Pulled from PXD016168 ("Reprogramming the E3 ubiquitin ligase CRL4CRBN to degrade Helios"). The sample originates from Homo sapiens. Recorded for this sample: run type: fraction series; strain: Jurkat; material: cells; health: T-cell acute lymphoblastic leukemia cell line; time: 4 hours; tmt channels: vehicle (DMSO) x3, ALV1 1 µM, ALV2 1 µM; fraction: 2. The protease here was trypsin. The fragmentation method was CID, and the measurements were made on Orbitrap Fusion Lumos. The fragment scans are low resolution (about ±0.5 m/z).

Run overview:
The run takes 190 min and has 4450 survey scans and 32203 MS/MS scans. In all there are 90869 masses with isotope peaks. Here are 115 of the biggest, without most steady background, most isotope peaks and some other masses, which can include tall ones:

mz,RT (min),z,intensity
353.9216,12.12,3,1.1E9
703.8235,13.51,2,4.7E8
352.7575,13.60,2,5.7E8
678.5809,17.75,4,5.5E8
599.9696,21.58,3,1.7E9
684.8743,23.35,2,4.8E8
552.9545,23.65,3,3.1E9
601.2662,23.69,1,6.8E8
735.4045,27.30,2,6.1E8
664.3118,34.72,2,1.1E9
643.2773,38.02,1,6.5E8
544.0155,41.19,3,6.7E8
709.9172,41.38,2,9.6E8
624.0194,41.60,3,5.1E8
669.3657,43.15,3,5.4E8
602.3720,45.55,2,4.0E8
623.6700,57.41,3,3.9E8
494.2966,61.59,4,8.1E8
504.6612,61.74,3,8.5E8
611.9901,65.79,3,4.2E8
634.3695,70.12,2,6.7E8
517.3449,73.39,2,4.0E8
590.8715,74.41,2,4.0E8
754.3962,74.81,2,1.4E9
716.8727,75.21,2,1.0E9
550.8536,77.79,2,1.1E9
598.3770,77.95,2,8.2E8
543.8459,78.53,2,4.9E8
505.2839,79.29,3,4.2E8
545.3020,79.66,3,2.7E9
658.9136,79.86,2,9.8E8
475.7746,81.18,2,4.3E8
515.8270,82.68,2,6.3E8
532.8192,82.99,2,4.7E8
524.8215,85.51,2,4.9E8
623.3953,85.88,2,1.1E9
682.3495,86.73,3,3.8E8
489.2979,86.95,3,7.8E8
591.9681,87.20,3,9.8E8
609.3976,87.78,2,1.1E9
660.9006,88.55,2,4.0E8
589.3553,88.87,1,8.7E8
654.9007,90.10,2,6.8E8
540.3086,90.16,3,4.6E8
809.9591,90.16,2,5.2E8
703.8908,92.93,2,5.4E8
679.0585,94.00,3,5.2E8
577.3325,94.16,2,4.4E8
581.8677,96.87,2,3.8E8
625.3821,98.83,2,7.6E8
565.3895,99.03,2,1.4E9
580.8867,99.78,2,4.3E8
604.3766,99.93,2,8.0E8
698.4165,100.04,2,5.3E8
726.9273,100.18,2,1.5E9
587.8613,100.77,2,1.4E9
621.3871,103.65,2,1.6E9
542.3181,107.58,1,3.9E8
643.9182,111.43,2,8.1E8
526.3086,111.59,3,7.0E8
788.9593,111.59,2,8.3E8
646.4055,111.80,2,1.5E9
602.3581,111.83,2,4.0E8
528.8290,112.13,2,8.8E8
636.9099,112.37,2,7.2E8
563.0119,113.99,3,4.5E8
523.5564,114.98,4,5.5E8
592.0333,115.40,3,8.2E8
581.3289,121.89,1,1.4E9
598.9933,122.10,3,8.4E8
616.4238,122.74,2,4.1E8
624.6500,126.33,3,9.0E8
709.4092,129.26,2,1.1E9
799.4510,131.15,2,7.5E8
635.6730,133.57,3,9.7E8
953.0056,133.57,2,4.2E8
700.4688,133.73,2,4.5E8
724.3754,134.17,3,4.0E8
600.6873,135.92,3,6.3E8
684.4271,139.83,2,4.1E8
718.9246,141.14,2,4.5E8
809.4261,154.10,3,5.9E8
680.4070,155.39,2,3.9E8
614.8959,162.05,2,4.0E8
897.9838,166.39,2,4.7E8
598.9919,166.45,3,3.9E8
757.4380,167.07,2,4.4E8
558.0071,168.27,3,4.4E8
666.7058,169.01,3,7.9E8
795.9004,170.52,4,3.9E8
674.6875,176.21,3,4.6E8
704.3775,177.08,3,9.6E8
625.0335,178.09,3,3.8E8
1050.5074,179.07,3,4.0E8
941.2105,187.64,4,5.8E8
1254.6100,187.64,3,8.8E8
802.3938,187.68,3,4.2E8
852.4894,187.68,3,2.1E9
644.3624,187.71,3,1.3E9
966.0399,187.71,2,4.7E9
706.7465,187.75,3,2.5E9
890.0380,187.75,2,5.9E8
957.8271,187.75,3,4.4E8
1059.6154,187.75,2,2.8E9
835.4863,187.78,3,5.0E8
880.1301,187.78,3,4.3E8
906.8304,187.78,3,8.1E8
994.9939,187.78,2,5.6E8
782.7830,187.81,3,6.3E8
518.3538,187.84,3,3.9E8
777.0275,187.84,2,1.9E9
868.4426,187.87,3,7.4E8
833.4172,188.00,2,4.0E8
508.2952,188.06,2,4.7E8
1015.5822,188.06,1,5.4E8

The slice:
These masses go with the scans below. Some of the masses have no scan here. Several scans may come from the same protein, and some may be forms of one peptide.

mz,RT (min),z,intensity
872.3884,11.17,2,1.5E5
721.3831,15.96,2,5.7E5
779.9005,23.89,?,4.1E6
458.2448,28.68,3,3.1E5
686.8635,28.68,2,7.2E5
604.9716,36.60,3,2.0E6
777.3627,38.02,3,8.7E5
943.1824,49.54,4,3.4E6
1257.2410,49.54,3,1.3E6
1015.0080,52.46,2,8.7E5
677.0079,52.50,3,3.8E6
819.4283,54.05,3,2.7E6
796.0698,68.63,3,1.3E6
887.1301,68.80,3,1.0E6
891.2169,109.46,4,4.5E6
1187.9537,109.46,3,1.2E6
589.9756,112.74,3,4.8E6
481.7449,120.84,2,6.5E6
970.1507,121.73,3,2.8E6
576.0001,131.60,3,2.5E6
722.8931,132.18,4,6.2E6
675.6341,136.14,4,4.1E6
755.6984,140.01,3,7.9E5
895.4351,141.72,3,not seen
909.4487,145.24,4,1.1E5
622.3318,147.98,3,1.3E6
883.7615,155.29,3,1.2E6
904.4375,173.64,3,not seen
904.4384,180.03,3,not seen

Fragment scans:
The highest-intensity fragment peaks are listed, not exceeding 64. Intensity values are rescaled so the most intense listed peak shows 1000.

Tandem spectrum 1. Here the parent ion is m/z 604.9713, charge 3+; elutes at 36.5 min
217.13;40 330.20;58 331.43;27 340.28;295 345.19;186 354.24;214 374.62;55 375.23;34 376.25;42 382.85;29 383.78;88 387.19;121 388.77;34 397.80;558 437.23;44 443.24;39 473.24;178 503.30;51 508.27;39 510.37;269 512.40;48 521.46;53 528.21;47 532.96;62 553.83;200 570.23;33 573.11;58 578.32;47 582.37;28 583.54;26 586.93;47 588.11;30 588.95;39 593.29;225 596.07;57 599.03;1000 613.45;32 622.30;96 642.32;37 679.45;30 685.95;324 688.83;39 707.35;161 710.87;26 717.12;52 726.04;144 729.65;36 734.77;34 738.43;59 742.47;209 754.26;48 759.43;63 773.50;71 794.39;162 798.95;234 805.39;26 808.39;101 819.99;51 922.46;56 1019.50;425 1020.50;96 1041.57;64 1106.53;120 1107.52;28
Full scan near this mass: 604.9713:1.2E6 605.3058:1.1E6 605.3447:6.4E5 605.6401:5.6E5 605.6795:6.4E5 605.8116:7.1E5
Leading candidate: (tmt)-DQPHSPNWNAVYR (confidence 99%)
Protein: Cadherin-4 (CDH4, P55283)
Fragment annotation: y_3 (437.23); y_4 (508.27); y_5 (622.30); y_6 (808.39); y_7 (922.46); y_8 (1019.50); y_8(2+) (510.37); y_9 (1106.53); y_9(2+) (553.83); y_12(2+) (734.77); b_1 (345.19); b_2 (473.24); b_3 (570.23); b_4 (707.35); b_4(2+) (354.24); b_5 (794.39); b_5(2+) (397.80); b_7(2+) (503.30); b_10(2+) (688.83); b_11(2+) (738.43); b_12(2+) (819.99); y_12-H2O(2+) (726.04); p-H2O(3+) (599.03); y_8+i (1020.50); y_9+i (1107.52)

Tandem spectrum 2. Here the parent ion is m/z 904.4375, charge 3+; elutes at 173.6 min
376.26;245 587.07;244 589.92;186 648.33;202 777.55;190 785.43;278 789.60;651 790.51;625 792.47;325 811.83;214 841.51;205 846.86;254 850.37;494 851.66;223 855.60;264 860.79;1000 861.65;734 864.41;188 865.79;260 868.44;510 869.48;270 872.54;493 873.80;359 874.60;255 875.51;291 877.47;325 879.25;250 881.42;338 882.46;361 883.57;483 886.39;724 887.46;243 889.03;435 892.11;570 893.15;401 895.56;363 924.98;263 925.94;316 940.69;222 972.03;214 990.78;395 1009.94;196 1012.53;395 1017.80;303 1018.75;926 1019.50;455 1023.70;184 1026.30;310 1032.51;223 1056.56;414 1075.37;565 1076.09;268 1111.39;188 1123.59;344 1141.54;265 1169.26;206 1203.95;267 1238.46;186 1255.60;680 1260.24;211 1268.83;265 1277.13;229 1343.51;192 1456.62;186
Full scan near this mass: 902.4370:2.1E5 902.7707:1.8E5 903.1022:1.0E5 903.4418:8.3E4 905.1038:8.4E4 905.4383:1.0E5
Leading candidate: (tmt)-LSSC(cam)DSFTS(fo)TINELNHC(cam)LSLR (confidence 45%) or (tmt)-LSSC(cam)DSFT(fo)STINELNHC(cam)LSLR (confidence 20%) or (tmt)-LSSC(cam)DSFTST(fo)INELNHC(cam)LSLR (confidence 20%)
These differ only in where the modification sits.
Protein: Bifunctional glutamate/proline--tRNA ligase (EPRS1, P07814)
Fragment annotation for the leading candidate: y_5 (648.33); y_6 (785.43); y_8 (1012.53); y_10 (1255.60); y_17(2+) (1017.80); b_5 (792.47); b_6 (879.25); b_7 (1026.30); b_10 (1343.51); b_11 (1456.62); b_13(2+) (850.37); b_16(2+) (1032.51); b_18(2+) (1169.26); b_13-H2O(2+) (841.51); b_16-H2O(2+) (1023.70); b_20-H2O(2+) (1260.24); y_9 or y_19(2+) (1141.54)

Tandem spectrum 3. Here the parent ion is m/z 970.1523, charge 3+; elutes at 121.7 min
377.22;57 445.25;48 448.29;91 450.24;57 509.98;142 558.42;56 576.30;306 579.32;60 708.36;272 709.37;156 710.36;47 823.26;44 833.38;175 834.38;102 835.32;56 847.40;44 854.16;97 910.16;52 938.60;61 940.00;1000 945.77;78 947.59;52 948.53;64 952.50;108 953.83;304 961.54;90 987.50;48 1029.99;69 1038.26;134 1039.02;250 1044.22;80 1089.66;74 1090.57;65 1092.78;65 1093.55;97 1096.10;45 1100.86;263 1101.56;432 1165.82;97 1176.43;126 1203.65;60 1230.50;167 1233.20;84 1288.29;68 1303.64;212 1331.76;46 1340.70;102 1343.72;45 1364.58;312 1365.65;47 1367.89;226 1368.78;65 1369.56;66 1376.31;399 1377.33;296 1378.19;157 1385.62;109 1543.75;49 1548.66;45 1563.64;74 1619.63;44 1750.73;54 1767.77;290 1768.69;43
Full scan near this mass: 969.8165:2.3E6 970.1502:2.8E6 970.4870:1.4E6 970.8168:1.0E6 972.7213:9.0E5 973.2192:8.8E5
Leading candidate: unknown

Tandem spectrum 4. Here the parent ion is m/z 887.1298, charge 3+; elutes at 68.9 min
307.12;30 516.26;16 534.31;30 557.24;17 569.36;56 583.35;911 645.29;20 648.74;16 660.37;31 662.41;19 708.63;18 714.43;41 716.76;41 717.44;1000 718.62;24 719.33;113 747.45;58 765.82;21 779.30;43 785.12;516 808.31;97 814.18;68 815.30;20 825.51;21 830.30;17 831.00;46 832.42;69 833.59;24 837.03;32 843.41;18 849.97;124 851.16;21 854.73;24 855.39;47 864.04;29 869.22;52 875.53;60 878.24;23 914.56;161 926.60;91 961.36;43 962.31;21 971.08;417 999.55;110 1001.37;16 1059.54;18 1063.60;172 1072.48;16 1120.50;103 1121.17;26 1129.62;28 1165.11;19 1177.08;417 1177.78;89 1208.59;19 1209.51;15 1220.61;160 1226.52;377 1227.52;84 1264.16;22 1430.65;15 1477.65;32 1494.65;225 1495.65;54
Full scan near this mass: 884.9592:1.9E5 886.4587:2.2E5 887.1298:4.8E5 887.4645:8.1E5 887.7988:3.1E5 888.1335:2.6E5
Leading candidate: (tmt)-TGQEYK(tmt)PGNPPAEIGQNISSN (confidence 99%)
Protein: Bifunctional glutamate/proline--tRNA ligase (EPRS1, P07814)
Fragment annotation: y_3 (307.12); y_5 (534.31); y_7 (719.33); y_8 (832.42); y_9 (961.36); y_11 (1129.62); y_12 (1226.52); y_15 (1494.65); y_16(2+) (926.60); b_3 (516.26); b_4 (645.29); b_5 (808.31); b_6(2+) (583.35); b_8(2+) (660.37); b_9(2+) (717.44); b_10(2+) (765.82); b_12(2+) (849.97); b_13(2+) (914.56); b_14(2+) (971.08); b_15(2+) (999.55); b_17(2+) (1120.50); b_18(2+) (1177.08); b_19(2+) (1220.61); b_20(2+) (1264.16); y_15-NH3 (1477.65); b_16(2+) or y_18-H2O(2+) (1063.60); y_8+i (833.59); y_9+i (962.31); y_12+i (1227.52); y_15+i (1495.65)

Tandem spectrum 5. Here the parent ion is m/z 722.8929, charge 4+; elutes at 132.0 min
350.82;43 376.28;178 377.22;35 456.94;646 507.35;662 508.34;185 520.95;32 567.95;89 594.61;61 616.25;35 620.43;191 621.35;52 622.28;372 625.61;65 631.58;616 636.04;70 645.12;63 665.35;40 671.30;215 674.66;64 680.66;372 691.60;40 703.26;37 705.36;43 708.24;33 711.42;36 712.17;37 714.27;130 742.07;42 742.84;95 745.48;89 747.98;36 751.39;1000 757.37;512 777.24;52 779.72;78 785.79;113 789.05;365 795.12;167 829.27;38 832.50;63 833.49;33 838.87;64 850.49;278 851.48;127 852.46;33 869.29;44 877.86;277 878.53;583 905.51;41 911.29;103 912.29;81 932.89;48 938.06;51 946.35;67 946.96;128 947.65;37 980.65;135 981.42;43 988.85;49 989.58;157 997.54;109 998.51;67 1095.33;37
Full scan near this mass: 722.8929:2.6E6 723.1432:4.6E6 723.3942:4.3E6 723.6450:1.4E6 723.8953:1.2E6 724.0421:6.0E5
Leading candidate: (tmt)-IK(tmt)PDQFTYTSDHFETIMK(tmt) (confidence 99%)
Protein: Bifunctional glutamate/proline--tRNA ligase (EPRS1, P07814)
Fragment annotation: y_1 (376.28); y_2 (507.35); y_3 (620.43); y_5 (850.49); y_6 (997.54); b_2(2+) (350.82); b_4(2+) (456.94); b_11(2+) (877.86); b_12(2+) (946.96); b_12(3+) (631.58); b_13(3+) (680.66); b_15(3+) (757.37); b_16(3+) (795.12); y_5-H2O (832.50); y_7(2+) or y_12(3+) (567.95); y_1+i (377.22); y_2+i (508.34); y_3+i (621.35); y_6+i (998.51)

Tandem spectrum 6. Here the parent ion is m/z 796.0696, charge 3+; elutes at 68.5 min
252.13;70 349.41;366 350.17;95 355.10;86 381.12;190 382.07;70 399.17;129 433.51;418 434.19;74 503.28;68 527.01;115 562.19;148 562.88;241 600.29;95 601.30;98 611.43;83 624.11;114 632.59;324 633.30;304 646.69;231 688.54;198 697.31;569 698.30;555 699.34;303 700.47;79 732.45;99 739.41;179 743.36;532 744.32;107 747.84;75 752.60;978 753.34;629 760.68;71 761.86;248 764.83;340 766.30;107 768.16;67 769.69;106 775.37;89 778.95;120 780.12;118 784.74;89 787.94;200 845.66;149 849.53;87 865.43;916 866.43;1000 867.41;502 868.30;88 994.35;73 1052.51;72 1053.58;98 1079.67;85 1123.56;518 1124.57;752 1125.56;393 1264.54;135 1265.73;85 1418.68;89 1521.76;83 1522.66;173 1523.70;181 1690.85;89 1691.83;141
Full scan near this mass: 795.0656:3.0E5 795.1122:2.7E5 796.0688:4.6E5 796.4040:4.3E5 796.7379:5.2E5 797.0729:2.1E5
Leading candidate: (tmt)-EPELPQEAPATEPAPPPAC(cam)R (confidence 99%)
Protein: Leukocyte receptor cluster member 9 (LENG9, Q96B70)
Fragment annotation: y_4 (503.28); y_4(2+) (252.13); y_5 (600.29); y_6 (697.31); y_6(2+) (349.41); y_7 (768.16); y_8 (865.43); y_8(2+) (433.51); y_9 (994.35); y_12(2+) (632.59); y_14(2+) (732.45); b_7 (1052.51); b_7(2+) (527.01); b_8 (1123.56); b_10(2+) (646.69); b_12 (1521.76); b_12(2+) (761.86); b_14(2+) (845.66); b_12-H2O(2+) (752.60)

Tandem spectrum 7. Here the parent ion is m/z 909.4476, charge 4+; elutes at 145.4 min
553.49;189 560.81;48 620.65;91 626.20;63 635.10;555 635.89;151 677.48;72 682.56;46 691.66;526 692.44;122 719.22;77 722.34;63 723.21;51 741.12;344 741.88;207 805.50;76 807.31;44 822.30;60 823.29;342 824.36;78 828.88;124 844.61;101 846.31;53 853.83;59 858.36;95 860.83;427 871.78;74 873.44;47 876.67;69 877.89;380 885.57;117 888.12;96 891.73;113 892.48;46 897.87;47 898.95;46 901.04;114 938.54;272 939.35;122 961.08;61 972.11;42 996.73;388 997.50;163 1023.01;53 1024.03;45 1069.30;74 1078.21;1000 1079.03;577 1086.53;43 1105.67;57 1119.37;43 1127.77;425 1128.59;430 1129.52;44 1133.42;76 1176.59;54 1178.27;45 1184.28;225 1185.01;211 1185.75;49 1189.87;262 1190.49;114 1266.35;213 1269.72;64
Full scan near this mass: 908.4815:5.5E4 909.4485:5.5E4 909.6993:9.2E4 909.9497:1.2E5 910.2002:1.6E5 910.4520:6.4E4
Leading candidate: (tmt)-HLLETPGQYLVYN(deam)GDLVEYDADHM(ox)AQLQR (confidence 15%) or (tmt)-HLLETPGQYLVYNGDLVEYDADHM(ox)AQLQ(deam)R (confidence 10%) or (tmt)-HLLETPGQYLVYNGDLVEYDADHM(ox)AQ(deam)LQR (confidence 10%)
These differ only in where the modification sits.
Protein: Exocyst complex component 8 (EXOC8, Q8IYI6), if the peptide is right
Fragment annotation for the leading candidate: y_17(2+) (996.73); y_18(2+) (1078.21); y_19(2+) (1127.77); y_20(2+) (1184.28); b_4 (722.34); b_5 (823.29); b_8 (1105.67); b_8(2+) (553.49); b_9(2+) (635.10); b_10(2+) (691.66); b_11(2+) (741.12); b_5-H2O (805.50); b_5+i (824.36)

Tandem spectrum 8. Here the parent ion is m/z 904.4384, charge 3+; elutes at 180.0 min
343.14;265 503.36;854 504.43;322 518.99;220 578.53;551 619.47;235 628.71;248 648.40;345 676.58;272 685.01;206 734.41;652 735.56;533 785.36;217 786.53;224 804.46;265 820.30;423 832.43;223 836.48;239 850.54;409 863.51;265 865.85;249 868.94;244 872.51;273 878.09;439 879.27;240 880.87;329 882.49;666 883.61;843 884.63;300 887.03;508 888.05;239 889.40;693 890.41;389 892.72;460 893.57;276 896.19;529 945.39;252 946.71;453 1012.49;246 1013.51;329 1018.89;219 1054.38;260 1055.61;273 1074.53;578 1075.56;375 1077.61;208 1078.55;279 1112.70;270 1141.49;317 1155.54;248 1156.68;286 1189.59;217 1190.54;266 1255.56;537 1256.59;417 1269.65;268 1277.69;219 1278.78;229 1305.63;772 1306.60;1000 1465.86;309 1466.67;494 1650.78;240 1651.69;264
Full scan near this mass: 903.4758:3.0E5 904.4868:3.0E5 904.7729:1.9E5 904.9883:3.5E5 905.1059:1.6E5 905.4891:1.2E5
Leading candidate: (tmt)-LSS(fo)C(cam)DSFTSTINELNHC(cam)LSLR (confidence 45%) or (tmt)-LS(fo)SC(cam)DSFTSTINELNHC(cam)LSLR (confidence 40%)
These differ only in where the modification sits.
Protein: Bifunctional glutamate/proline--tRNA ligase (EPRS1, P07814)
Fragment annotation for the leading candidate: y_5 (648.40); y_6 (785.36); y_8 (1012.49); y_9 (1141.49); y_10 (1255.56); y_10(2+) (628.71); y_11(2+) (685.01); y_16(2+) (946.71); b_1 (343.14); b_5 (820.30); b_7 (1054.38); b_8 (1155.54); b_13(2+) (850.54); b_17(2+) (1112.70); y_10-H2O(2+) (619.47); b_6-H2O (889.40); b_6-H2O+i (890.41); y_10+i (1256.59)

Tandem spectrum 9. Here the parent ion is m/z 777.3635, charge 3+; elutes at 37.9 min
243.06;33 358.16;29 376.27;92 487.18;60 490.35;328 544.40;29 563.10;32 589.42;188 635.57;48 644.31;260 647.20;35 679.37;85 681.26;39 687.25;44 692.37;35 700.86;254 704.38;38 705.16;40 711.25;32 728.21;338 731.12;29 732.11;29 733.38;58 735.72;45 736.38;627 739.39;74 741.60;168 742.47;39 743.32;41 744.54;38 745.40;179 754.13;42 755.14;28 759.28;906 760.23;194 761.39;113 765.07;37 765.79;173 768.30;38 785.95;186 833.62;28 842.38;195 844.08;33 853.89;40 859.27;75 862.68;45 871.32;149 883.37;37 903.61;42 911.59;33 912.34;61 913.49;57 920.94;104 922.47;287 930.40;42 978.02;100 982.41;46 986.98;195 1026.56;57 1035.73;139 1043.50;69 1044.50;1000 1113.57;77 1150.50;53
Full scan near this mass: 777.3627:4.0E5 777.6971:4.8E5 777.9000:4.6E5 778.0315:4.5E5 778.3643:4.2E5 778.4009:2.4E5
Leading candidate: NQDEC(cam)IVALHDC(cam)NGDVNK(tmt) (confidence 99%)
Protein: Ubiquitin-associated protein 2 (UBAP2, Q5T6F2)
Fragment annotation: y_1 (376.27); y_2 (490.35); y_3 (589.42); y_4 (704.38); y_5 (761.39); y_8 (1150.50); y_9(2+) (644.31); y_10(2+) (700.86); y_11(2+) (736.38); y_12(2+) (785.95); y_14(2+) (922.47); y_15(2+) (986.98); y_16(2+) (1044.50); b_2 (243.06); b_3 (358.16); b_4 (487.18); b_5 (647.20); b_7 (859.27); b_8 (930.40); b_9 (1043.50); b_12(2+) (728.21); b_15(2+) (871.32); b_16(2+) (920.94); y_13(2+) or b_7-NH3 (842.38); b_17(2+) or y_15-H2O(2+) (978.02)

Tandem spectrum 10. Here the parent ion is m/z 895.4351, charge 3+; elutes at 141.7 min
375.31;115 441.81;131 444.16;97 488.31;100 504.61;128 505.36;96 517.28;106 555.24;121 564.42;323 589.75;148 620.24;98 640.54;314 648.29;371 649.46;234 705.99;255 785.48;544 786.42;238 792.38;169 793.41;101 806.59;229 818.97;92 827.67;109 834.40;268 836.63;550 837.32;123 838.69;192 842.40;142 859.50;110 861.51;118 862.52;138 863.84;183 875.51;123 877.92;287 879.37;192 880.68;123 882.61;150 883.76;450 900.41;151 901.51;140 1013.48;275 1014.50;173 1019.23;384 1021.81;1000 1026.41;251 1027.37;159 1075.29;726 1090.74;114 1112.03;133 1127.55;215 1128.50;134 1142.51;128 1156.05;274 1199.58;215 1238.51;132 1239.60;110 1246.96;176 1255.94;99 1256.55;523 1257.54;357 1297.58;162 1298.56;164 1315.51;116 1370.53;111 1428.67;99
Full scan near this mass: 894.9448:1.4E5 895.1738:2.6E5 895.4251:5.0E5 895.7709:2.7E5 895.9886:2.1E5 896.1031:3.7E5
Leading candidate: (tmt)-LSSC(cam)DSFTSTINELN(deam)HC(cam)LSLR (confidence 98%)
Protein: Bifunctional glutamate/proline--tRNA ligase (EPRS1, P07814)
Fragment annotation: y_3 (375.31); y_4 (488.31); y_5 (648.29); y_6 (785.48); y_7 (900.41); y_8 (1013.48); y_9 (1142.51); y_10 (1256.55); b_3 (517.28); b_5 (792.38); b_6 (879.37); b_7 (1026.41); b_8 (1127.55); b_8(2+) (564.42); b_10 (1315.51); b_11 (1428.67); b_13(2+) (836.63); b_16(2+) (1019.23); y_10-H2O (1238.51); b_10-H2O (1297.58); b_11-H2O(2+) (705.99); b_14-H2O(2+) (883.76); y_6+i (786.42); b_5+i (793.41); y_8+i (1014.50); b_7+i (1027.37); b_8+i (1128.50); y_10-H2O+i (1239.60); y_10+i (1257.54); b_10-H2O+i (1298.56)

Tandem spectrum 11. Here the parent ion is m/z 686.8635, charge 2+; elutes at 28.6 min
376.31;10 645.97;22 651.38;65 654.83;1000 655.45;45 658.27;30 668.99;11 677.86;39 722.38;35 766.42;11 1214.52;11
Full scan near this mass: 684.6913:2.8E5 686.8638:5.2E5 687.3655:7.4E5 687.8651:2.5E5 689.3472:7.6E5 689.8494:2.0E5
Leading candidate: (tmt)-TM(ox)EDFQK(tmt) (confidence 85%)
Protein: Bifunctional glutamate/proline--tRNA ligase (EPRS1, P07814)
Fragment annotation: y_1 (376.31); y_3 (651.38); y_4 (766.42); b_4 (722.38); p-H2O(2+) (677.86)

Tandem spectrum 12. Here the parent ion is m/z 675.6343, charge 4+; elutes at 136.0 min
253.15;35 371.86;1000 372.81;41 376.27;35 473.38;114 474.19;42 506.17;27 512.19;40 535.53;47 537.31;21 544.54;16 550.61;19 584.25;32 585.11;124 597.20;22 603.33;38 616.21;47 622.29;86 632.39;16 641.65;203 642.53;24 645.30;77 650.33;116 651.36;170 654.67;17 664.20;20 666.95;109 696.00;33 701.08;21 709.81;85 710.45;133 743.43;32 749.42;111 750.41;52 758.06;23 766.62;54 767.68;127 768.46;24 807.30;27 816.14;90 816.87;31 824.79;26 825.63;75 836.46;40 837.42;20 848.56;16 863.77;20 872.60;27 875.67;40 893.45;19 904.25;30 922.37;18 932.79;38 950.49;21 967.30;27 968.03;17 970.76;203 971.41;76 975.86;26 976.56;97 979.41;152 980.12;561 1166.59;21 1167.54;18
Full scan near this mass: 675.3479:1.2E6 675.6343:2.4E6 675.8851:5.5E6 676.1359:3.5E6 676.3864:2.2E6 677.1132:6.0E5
Leading candidate: (tmt)-GYSLVSGGTDN(deam)HLVLVDLRPK(tmt) (confidence 75%)
Protein: Serine hydroxymethyltransferase, mitochondrial (SHMT2, P34897), if the peptide is right
Fragment annotation: y_1 (376.27); y_2 (473.38); y_4(2+) (371.86); y_7(2+) (535.53); y_8(2+) (585.11); y_11(2+) (767.68); y_14(2+) (904.25); y_15(2+) (932.79); y_16(3+) (651.36); b_3 (537.31); b_4 (650.33); b_5 (749.42); b_6 (836.46); b_7 (893.45); b_8 (950.49); b_10 (1166.59); b_13(2+) (766.62); b_15(2+) (872.60); b_17(2+) (979.41); b_17-H2O(2+) (970.76); y_15(3+) or a_4 (622.29); y_9(2+) or b_11(2+) (641.65); b_12(2+) or y_10(2+) (709.81); b_14(2+) or y_12-H2O(2+) (816.14); y_2+i (474.19); b_5+i (750.41); b_6+i (837.42); b_10+i (1167.54)

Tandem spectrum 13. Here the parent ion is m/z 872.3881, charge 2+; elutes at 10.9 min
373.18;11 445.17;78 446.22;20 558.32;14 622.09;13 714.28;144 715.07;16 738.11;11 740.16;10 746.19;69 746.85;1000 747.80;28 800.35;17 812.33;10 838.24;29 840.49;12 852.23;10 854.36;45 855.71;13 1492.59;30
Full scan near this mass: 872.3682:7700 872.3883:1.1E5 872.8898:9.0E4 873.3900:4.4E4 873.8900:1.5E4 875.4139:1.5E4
Leading candidate: unidentified

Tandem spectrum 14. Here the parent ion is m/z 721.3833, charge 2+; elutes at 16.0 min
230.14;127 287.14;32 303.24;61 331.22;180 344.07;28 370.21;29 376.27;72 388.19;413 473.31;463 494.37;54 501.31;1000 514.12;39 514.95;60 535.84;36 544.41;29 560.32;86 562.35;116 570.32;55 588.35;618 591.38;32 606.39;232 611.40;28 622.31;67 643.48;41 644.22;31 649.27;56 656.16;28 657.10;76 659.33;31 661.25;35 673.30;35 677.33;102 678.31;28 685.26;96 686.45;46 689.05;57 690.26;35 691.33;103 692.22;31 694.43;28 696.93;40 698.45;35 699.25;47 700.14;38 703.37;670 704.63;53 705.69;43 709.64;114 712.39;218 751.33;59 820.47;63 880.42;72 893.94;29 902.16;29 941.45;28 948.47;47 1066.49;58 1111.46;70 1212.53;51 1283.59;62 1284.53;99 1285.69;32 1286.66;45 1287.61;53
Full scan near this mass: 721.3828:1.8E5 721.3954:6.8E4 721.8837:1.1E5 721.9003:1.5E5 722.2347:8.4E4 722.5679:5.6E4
Leading candidate: (tmt)-TYQEEGEK(tmt) (confidence 90%)
Protein: Paraneoplastic antigen Ma2 (PNMA2, Q9UL42)
Fragment annotation: y_1 (376.27); y_3 (562.35); y_4 (691.33); y_5 (820.47); y_6 (948.47); y_7 (1111.46); b_1 (331.22); b_2 (494.37); b_3 (622.31); b_4 (751.33); b_5 (880.42); b_7 (1066.49); y_3-H2O (544.41); y_4-H2O (673.30); a_1 (303.24); p-H2O(2+) (712.39); y_4+i (692.22)

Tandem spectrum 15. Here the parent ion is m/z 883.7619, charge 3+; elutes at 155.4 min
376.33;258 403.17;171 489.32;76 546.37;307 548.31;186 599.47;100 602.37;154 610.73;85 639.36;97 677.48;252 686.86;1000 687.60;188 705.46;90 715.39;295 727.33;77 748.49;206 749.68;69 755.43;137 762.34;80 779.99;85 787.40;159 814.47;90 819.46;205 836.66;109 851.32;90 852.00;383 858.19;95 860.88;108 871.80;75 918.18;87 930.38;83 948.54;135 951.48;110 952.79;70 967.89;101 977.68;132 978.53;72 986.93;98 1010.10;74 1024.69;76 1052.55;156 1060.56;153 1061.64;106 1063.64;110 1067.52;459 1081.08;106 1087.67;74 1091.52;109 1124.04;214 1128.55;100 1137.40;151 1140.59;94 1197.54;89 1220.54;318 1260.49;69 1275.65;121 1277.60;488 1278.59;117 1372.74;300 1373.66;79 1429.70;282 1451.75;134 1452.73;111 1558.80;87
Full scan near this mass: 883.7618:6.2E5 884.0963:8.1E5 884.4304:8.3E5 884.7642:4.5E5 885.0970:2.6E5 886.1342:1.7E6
Leading candidate: unidentified

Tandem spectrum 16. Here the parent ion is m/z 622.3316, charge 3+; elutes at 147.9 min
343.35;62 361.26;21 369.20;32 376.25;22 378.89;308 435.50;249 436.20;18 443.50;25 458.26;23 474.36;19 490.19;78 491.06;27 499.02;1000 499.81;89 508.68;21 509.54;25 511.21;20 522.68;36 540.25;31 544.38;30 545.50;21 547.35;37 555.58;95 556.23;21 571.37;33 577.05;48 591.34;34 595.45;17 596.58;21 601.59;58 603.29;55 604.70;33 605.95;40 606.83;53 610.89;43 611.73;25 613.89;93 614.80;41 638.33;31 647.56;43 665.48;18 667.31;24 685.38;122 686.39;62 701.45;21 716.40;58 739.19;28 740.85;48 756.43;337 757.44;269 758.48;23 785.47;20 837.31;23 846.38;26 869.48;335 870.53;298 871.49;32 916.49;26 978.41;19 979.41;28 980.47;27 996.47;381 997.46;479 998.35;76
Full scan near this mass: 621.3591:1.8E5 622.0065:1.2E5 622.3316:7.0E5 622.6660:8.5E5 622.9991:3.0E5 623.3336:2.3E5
Leading candidate: (tmt)-DLLNALPNM(ox)FTNTR (confidence 99%)
Protein: Protein transport protein Sec24B (SEC24B, O95487)
Fragment annotation: y_5 (638.33); y_8 (996.47); y_8(2+) (499.02); y_9(2+) (555.58); b_2 (458.26); b_3 (571.37); b_4 (685.38); b_5 (756.43); b_5(2+) (378.89); b_6 (869.48); b_6(2+) (435.50); b_4+i (686.39)

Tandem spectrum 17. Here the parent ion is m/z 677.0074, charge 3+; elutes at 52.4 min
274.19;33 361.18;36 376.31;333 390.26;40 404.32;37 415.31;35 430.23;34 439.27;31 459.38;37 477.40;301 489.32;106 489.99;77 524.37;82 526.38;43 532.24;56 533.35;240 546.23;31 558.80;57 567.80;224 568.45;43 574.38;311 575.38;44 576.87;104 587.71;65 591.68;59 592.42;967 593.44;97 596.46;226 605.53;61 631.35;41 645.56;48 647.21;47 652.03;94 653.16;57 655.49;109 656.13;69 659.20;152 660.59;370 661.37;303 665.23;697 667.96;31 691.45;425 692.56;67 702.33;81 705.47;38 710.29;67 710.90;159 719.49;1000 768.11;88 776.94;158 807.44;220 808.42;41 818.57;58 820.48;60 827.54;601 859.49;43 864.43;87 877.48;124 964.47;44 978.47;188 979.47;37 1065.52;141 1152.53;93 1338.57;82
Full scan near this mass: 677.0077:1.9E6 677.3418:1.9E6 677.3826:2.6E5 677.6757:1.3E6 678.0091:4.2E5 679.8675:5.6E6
Leading candidate: (tmt)-C(cam)VGNFGNSSGEVDTK(tmt) (confidence 99%)
Protein: CWF19-like protein 1 (CWF19L1, Q69YN2)
Fragment annotation: y_1 (376.31); y_2 (477.40); y_3 (592.42); y_4 (691.45); y_6 (877.48); y_6(2+) (439.27); y_7 (964.47); y_8(2+) (526.38); b_1 (390.26); b_2 (489.32); b_3 (546.23); b_5 (807.44); b_6 (864.43); b_7 (978.47); b_7(2+) (489.99); b_8 (1065.52); b_8(2+) (533.35); b_9 (1152.53); b_9(2+) (576.87); b_10(2+) (605.53); b_11 (1338.57); b_12(2+) (719.49); b_13(2+) (776.94); b_14(2+) (827.54); y_2-H2O (459.38); y_6-H2O (859.49); b_8-H2O(2+) (524.37); b_9-H2O(2+) (567.80); b_10-H2O(2+) (596.46); b_13-H2O(2+) (768.11); b_14-H2O(2+) (818.57); y_3-H2O or y_9-H2O(2+) (574.38); y_3+i (593.44); y_4+i (692.56); b_5+i (808.42); b_7+i (979.47)

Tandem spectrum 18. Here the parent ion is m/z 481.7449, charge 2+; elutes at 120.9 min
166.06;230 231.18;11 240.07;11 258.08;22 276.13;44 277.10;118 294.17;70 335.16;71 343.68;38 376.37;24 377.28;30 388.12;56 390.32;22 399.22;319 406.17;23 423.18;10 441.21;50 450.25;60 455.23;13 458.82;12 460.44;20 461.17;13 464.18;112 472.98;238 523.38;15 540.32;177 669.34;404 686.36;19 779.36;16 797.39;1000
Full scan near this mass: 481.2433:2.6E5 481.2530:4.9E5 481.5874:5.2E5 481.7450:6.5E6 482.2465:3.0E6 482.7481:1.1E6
Leading candidate: no confident match

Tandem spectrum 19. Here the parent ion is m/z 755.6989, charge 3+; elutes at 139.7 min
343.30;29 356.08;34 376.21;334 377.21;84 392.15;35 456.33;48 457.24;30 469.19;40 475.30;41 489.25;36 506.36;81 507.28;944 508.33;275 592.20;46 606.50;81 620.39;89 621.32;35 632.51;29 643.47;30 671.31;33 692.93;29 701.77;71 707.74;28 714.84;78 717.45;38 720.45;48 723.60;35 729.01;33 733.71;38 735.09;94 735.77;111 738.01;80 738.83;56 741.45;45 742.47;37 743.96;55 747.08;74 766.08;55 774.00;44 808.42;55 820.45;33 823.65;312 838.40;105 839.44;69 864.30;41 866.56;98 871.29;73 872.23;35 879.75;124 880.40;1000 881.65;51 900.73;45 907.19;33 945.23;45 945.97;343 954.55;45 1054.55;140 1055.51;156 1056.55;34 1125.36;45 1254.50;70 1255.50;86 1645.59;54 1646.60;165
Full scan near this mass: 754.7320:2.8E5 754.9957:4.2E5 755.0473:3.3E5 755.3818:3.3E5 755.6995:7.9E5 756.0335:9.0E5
Leading candidate: DSGPPPSTVSEAEFEDIMK(tmt) (confidence 99%)
Protein: Cleavage and polyadenylation specificity factor subunit 7 (CPSF7, Q8N684)
Fragment annotation: y_1 (376.21); y_2 (507.28); y_3 (620.39); y_6(2+) (506.36); y_8(2+) (606.50); y_10(2+) (714.84); b_9 (838.40); b_11 (1054.55); b_12 (1125.36); b_13 (1254.50); b_16 (1645.59); b_16(2+) (823.65); b_17(2+) (879.75); y_2-H2O (489.25); y_4-H2O (717.45); b_9-H2O (820.45); y_1+i (377.21); y_2+i (508.33); y_3+i (621.32); b_9+i (839.44)

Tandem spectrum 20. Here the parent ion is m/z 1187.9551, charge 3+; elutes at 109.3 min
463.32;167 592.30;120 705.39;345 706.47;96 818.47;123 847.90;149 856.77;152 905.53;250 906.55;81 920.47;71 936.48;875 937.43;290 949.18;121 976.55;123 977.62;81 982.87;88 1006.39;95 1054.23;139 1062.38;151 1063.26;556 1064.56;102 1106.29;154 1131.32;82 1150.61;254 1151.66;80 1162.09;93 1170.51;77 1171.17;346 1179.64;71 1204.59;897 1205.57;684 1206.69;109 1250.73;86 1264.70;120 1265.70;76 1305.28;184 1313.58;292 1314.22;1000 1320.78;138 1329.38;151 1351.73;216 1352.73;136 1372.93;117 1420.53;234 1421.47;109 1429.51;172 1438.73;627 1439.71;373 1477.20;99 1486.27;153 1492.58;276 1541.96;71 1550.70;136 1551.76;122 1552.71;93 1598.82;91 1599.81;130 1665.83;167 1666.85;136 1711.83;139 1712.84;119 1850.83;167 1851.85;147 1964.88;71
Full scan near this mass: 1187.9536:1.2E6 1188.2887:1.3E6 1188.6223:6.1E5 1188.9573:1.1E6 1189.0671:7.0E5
Leading candidate: TGQEYK(tmt)PGNPPAEIGQNISSNSSASILESK(tmt) (confidence 99%)
Protein: Bifunctional glutamate/proline--tRNA ligase (EPRS1, P07814)
Fragment annotation: y_2 (463.32); y_3 (592.30); y_4 (705.39); y_5 (818.47); y_6 (905.53); y_7 (976.55); y_9 (1150.61); y_10 (1264.70); y_11 (1351.73); y_12 (1438.73); y_14 (1665.83); y_16 (1850.83); y_17(2+) (982.87); y_20(2+) (1131.32); y_21(2+) (1179.64); y_24(2+) (1313.58); y_25(2+) (1492.58); b_6 (936.48); b_9 (1204.59); b_13 (1598.82); b_14 (1711.83); b_14(2+) (856.77); b_16(2+) (949.18); b_17(2+) (1006.39); b_18(2+) (1062.38); b_19(2+) (1106.29); b_24(2+) (1329.38); b_25(2+) (1372.93); b_26(2+) (1429.51); b_28(2+) (1550.70); y_21-H2O(2+) (1170.51); b_28-NH3(2+) (1541.96); b_27-NH3(2+) or b_27-H2O(2+) (1477.20); y_4+i (706.47); y_6+i (906.55); b_6+i (937.43); y_7+i (977.62); y_9+i (1151.66); b_9+i (1205.57); y_10+i (1265.70); y_11+i (1352.73); y_12+i (1439.71); y_14+i (1666.85); b_14+i (1712.84); y_16+i (1851.85)

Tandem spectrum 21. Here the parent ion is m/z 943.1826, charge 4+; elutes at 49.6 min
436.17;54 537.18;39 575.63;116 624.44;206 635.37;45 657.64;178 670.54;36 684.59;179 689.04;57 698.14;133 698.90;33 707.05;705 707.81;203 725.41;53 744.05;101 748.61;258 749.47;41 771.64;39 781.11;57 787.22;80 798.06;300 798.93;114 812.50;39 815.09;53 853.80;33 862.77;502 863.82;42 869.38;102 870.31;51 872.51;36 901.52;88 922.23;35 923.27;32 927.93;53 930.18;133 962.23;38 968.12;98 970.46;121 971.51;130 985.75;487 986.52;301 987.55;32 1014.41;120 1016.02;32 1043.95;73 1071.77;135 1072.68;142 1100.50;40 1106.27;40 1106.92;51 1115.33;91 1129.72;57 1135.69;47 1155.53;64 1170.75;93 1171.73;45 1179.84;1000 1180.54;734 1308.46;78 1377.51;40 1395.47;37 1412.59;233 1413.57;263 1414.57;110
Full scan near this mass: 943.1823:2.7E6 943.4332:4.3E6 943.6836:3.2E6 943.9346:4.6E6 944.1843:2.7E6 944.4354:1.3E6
Leading candidate: (tmt)-SEQSHVEQGGVQVEFVGDSEPC(cam)GQTGSTSTSSSR (confidence 99%)
Protein: MORC family CW-type zinc finger protein 3 (MORC3, Q14149)
Fragment annotation: y_4 (436.17); y_5 (537.18); y_7 (725.41); y_8 (812.50); y_9 (869.38); y_10 (970.46); y_12 (1155.53); y_14 (1412.59); y_14(2+) (707.05); y_17(2+) (872.51); b_11(2+) (684.59); b_12(2+) (748.61); b_13(2+) (798.06); b_14(2+) (862.77); b_16(2+) (985.75); b_17(2+) (1014.41); b_18(2+) (1071.77); b_19(2+) (1115.33); b_20(2+) (1179.84); b_20-H2O(2+) (1170.75); y_9+i (870.31)

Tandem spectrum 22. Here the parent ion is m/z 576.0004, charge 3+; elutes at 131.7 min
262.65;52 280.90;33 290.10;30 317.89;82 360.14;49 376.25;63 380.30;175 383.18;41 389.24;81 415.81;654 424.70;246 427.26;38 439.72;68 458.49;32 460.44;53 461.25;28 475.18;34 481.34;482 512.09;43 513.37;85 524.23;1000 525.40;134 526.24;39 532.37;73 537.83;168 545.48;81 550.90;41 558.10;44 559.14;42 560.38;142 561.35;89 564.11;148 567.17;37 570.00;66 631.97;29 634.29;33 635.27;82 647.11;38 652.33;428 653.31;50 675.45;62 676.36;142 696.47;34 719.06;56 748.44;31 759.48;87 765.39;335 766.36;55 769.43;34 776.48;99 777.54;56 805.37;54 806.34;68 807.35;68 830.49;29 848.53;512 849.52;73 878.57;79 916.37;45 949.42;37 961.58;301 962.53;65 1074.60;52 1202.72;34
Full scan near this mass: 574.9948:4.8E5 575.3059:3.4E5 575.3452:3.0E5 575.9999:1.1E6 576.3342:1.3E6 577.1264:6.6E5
Leading candidate: (tmt)-LAVYTALLQPHDR (confidence 99%)
Protein: Serine hydroxymethyltransferase, mitochondrial (SHMT2, P34897)
Fragment annotation: y_2 (290.10); y_3 (427.26); y_4 (524.23); y_4(2+) (262.65); y_5 (652.33); y_6 (765.39); y_6(2+) (383.18); y_7 (878.57); y_7(2+) (439.72); y_8(2+) (475.18); b_3 (513.37); b_4 (676.36); b_5(2+) (389.24); b_6 (848.53); b_6(2+) (424.70); b_7 (961.58); b_7(2+) (481.34); b_8 (1074.60); b_8(2+) (537.83); b_9 (1202.72); b_11(2+) (719.06); b_12(2+) (776.48); y_5-H2O (634.29); y_5-NH3 (635.27); b_5-H2O (759.48); b_6-H2O (830.49); b_6-H2O(2+) (415.81); y_4+i (525.40); y_5+i (653.31); y_6+i (766.36); b_6+i (849.52); b_7+i (962.53)

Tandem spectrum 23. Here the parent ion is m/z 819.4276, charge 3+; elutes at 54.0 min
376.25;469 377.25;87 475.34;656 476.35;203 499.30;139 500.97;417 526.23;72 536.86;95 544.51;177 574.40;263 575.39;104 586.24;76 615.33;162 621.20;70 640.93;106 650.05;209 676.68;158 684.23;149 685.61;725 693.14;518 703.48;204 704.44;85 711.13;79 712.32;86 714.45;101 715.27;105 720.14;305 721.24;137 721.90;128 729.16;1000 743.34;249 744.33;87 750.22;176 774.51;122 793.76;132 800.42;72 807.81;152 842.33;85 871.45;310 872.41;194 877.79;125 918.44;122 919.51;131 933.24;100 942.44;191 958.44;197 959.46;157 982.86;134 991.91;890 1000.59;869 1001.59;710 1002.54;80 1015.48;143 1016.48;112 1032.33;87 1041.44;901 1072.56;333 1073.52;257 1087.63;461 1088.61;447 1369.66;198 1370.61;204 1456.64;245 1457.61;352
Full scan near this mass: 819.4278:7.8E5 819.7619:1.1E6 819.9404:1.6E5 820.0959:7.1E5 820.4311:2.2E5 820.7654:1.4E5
Leading candidate: (tmt)-GEAGAGAGASGGPEASPEAEVVK(tmt) (confidence 99%)
Protein: Protein HGH1 homolog (HGH1, Q9BTY7)
Fragment annotation: y_1 (376.25); y_2 (475.34); y_3 (574.40); y_4 (703.48); y_5 (774.51); y_7 (1000.59); y_7(2+) (500.97); y_8 (1087.63); y_8(2+) (544.51); y_11(2+) (693.14); y_13(2+) (750.22); y_14(2+) (793.76); b_5 (615.33); b_7 (743.34); b_8 (800.42); b_9 (871.45); b_10 (958.44); b_11 (1015.48); b_12 (1072.56); b_12(2+) (536.86); b_14(2+) (650.05); b_15 (1369.66); b_15(2+) (685.61); b_16 (1456.64); b_16(2+) (729.16); b_21(2+) (991.91); b_22(2+) (1041.44); b_4-H2O (526.23); b_11-H2O(2+) (499.30); b_14-H2O(2+) (640.93); b_16-H2O(2+) (720.14); y_1+i (377.25); y_2+i (476.35); y_3+i (575.39); y_4+i (704.44); b_7+i (744.33); b_9+i (872.41); b_11+i (1016.48); b_12+i (1073.52); b_15+i (1370.61)

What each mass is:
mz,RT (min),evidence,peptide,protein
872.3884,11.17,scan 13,unknown,-
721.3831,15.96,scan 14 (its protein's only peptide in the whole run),(tmt)-TYQEEGEK(tmt),PNMA2 (rests on one peptide)
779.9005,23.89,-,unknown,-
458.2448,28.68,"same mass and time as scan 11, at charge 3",(tmt)-TM(ox)EDFQK(tmt),EPRS1
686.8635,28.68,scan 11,(tmt)-TM(ox)EDFQK(tmt),EPRS1
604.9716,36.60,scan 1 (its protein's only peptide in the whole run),(tmt)-DQPHSPNWNAVYR,CDH4 (rests on one peptide)
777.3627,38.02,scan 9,NQDEC(cam)IVALHDC(cam)NGDVNK(tmt),UBAP2
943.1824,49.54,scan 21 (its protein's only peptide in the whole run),(tmt)-SEQSHVEQGGVQVEFVGDSEPC(cam)GQTGSTSTSSSR,MORC3 (rests on one peptide)
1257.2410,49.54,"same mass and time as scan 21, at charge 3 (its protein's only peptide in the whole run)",(tmt)-SEQSHVEQGGVQVEFVGDSEPC(cam)GQTGSTSTSSSR,MORC3 (rests on one peptide)
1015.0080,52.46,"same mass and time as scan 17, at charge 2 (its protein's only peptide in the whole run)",(tmt)-C(cam)VGNFGNSSGEVDTK(tmt),CWF19L1 (rests on one peptide)
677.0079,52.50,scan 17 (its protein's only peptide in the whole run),(tmt)-C(cam)VGNFGNSSGEVDTK(tmt),CWF19L1 (rests on one peptide)
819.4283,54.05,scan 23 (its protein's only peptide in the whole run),(tmt)-GEAGAGAGASGGPEASPEAEVVK(tmt),HGH1 (rests on one peptide)
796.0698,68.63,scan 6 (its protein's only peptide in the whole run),(tmt)-EPELPQEAPATEPAPPPAC(cam)R,LENG9 (rests on one peptide)
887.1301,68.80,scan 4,(tmt)-TGQEYK(tmt)PGNPPAEIGQNISSN,EPRS1
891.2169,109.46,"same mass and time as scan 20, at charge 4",TGQEYK(tmt)PGNPPAEIGQNISSNSSASILESK(tmt),EPRS1
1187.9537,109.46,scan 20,TGQEYK(tmt)PGNPPAEIGQNISSNSSASILESK(tmt),EPRS1
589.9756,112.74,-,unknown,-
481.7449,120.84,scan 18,unknown,-
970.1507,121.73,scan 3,unknown,-
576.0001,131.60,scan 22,(tmt)-LAVYTALLQPHDR,SHMT2
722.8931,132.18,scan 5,(tmt)-IK(tmt)PDQFTYTSDHFETIMK(tmt),EPRS1
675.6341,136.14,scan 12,(tmt)-GYSLVSGGTDN(deam)HLVLVDLRPK(tmt) (uncertain),"SHMT2, if the peptide is right"
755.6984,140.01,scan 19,DSGPPPSTVSEAEFEDIMK(tmt),CPSF7
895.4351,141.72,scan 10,(tmt)-LSSC(cam)DSFTSTINELN(deam)HC(cam)LSLR,EPRS1
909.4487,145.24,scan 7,(tmt)-HLLETPGQYLVYN(deam)GDLVEYDADHM(ox)AQLQR (only a guess),"EXOC8, if the peptide is right"
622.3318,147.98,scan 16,(tmt)-DLLNALPNM(ox)FTNTR,SEC24B
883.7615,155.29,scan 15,unknown,-
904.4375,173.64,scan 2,(tmt)-LSSC(cam)DSFTS(fo)TINELNHC(cam)LSLR (site uncertain),EPRS1
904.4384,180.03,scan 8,(tmt)-LSS(fo)C(cam)DSFTSTINELNHC(cam)LSLR (site uncertain),EPRS1

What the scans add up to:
- Scans 2, 4, 5, 8, 10, 11 and 20: 5 peptides of Bifunctional glutamate/proline--tRNA ligase (EPRS1, P07814). These scans cover residues 89-109, 261-278, 795-824 and 1429-1435 of its 1512 residues.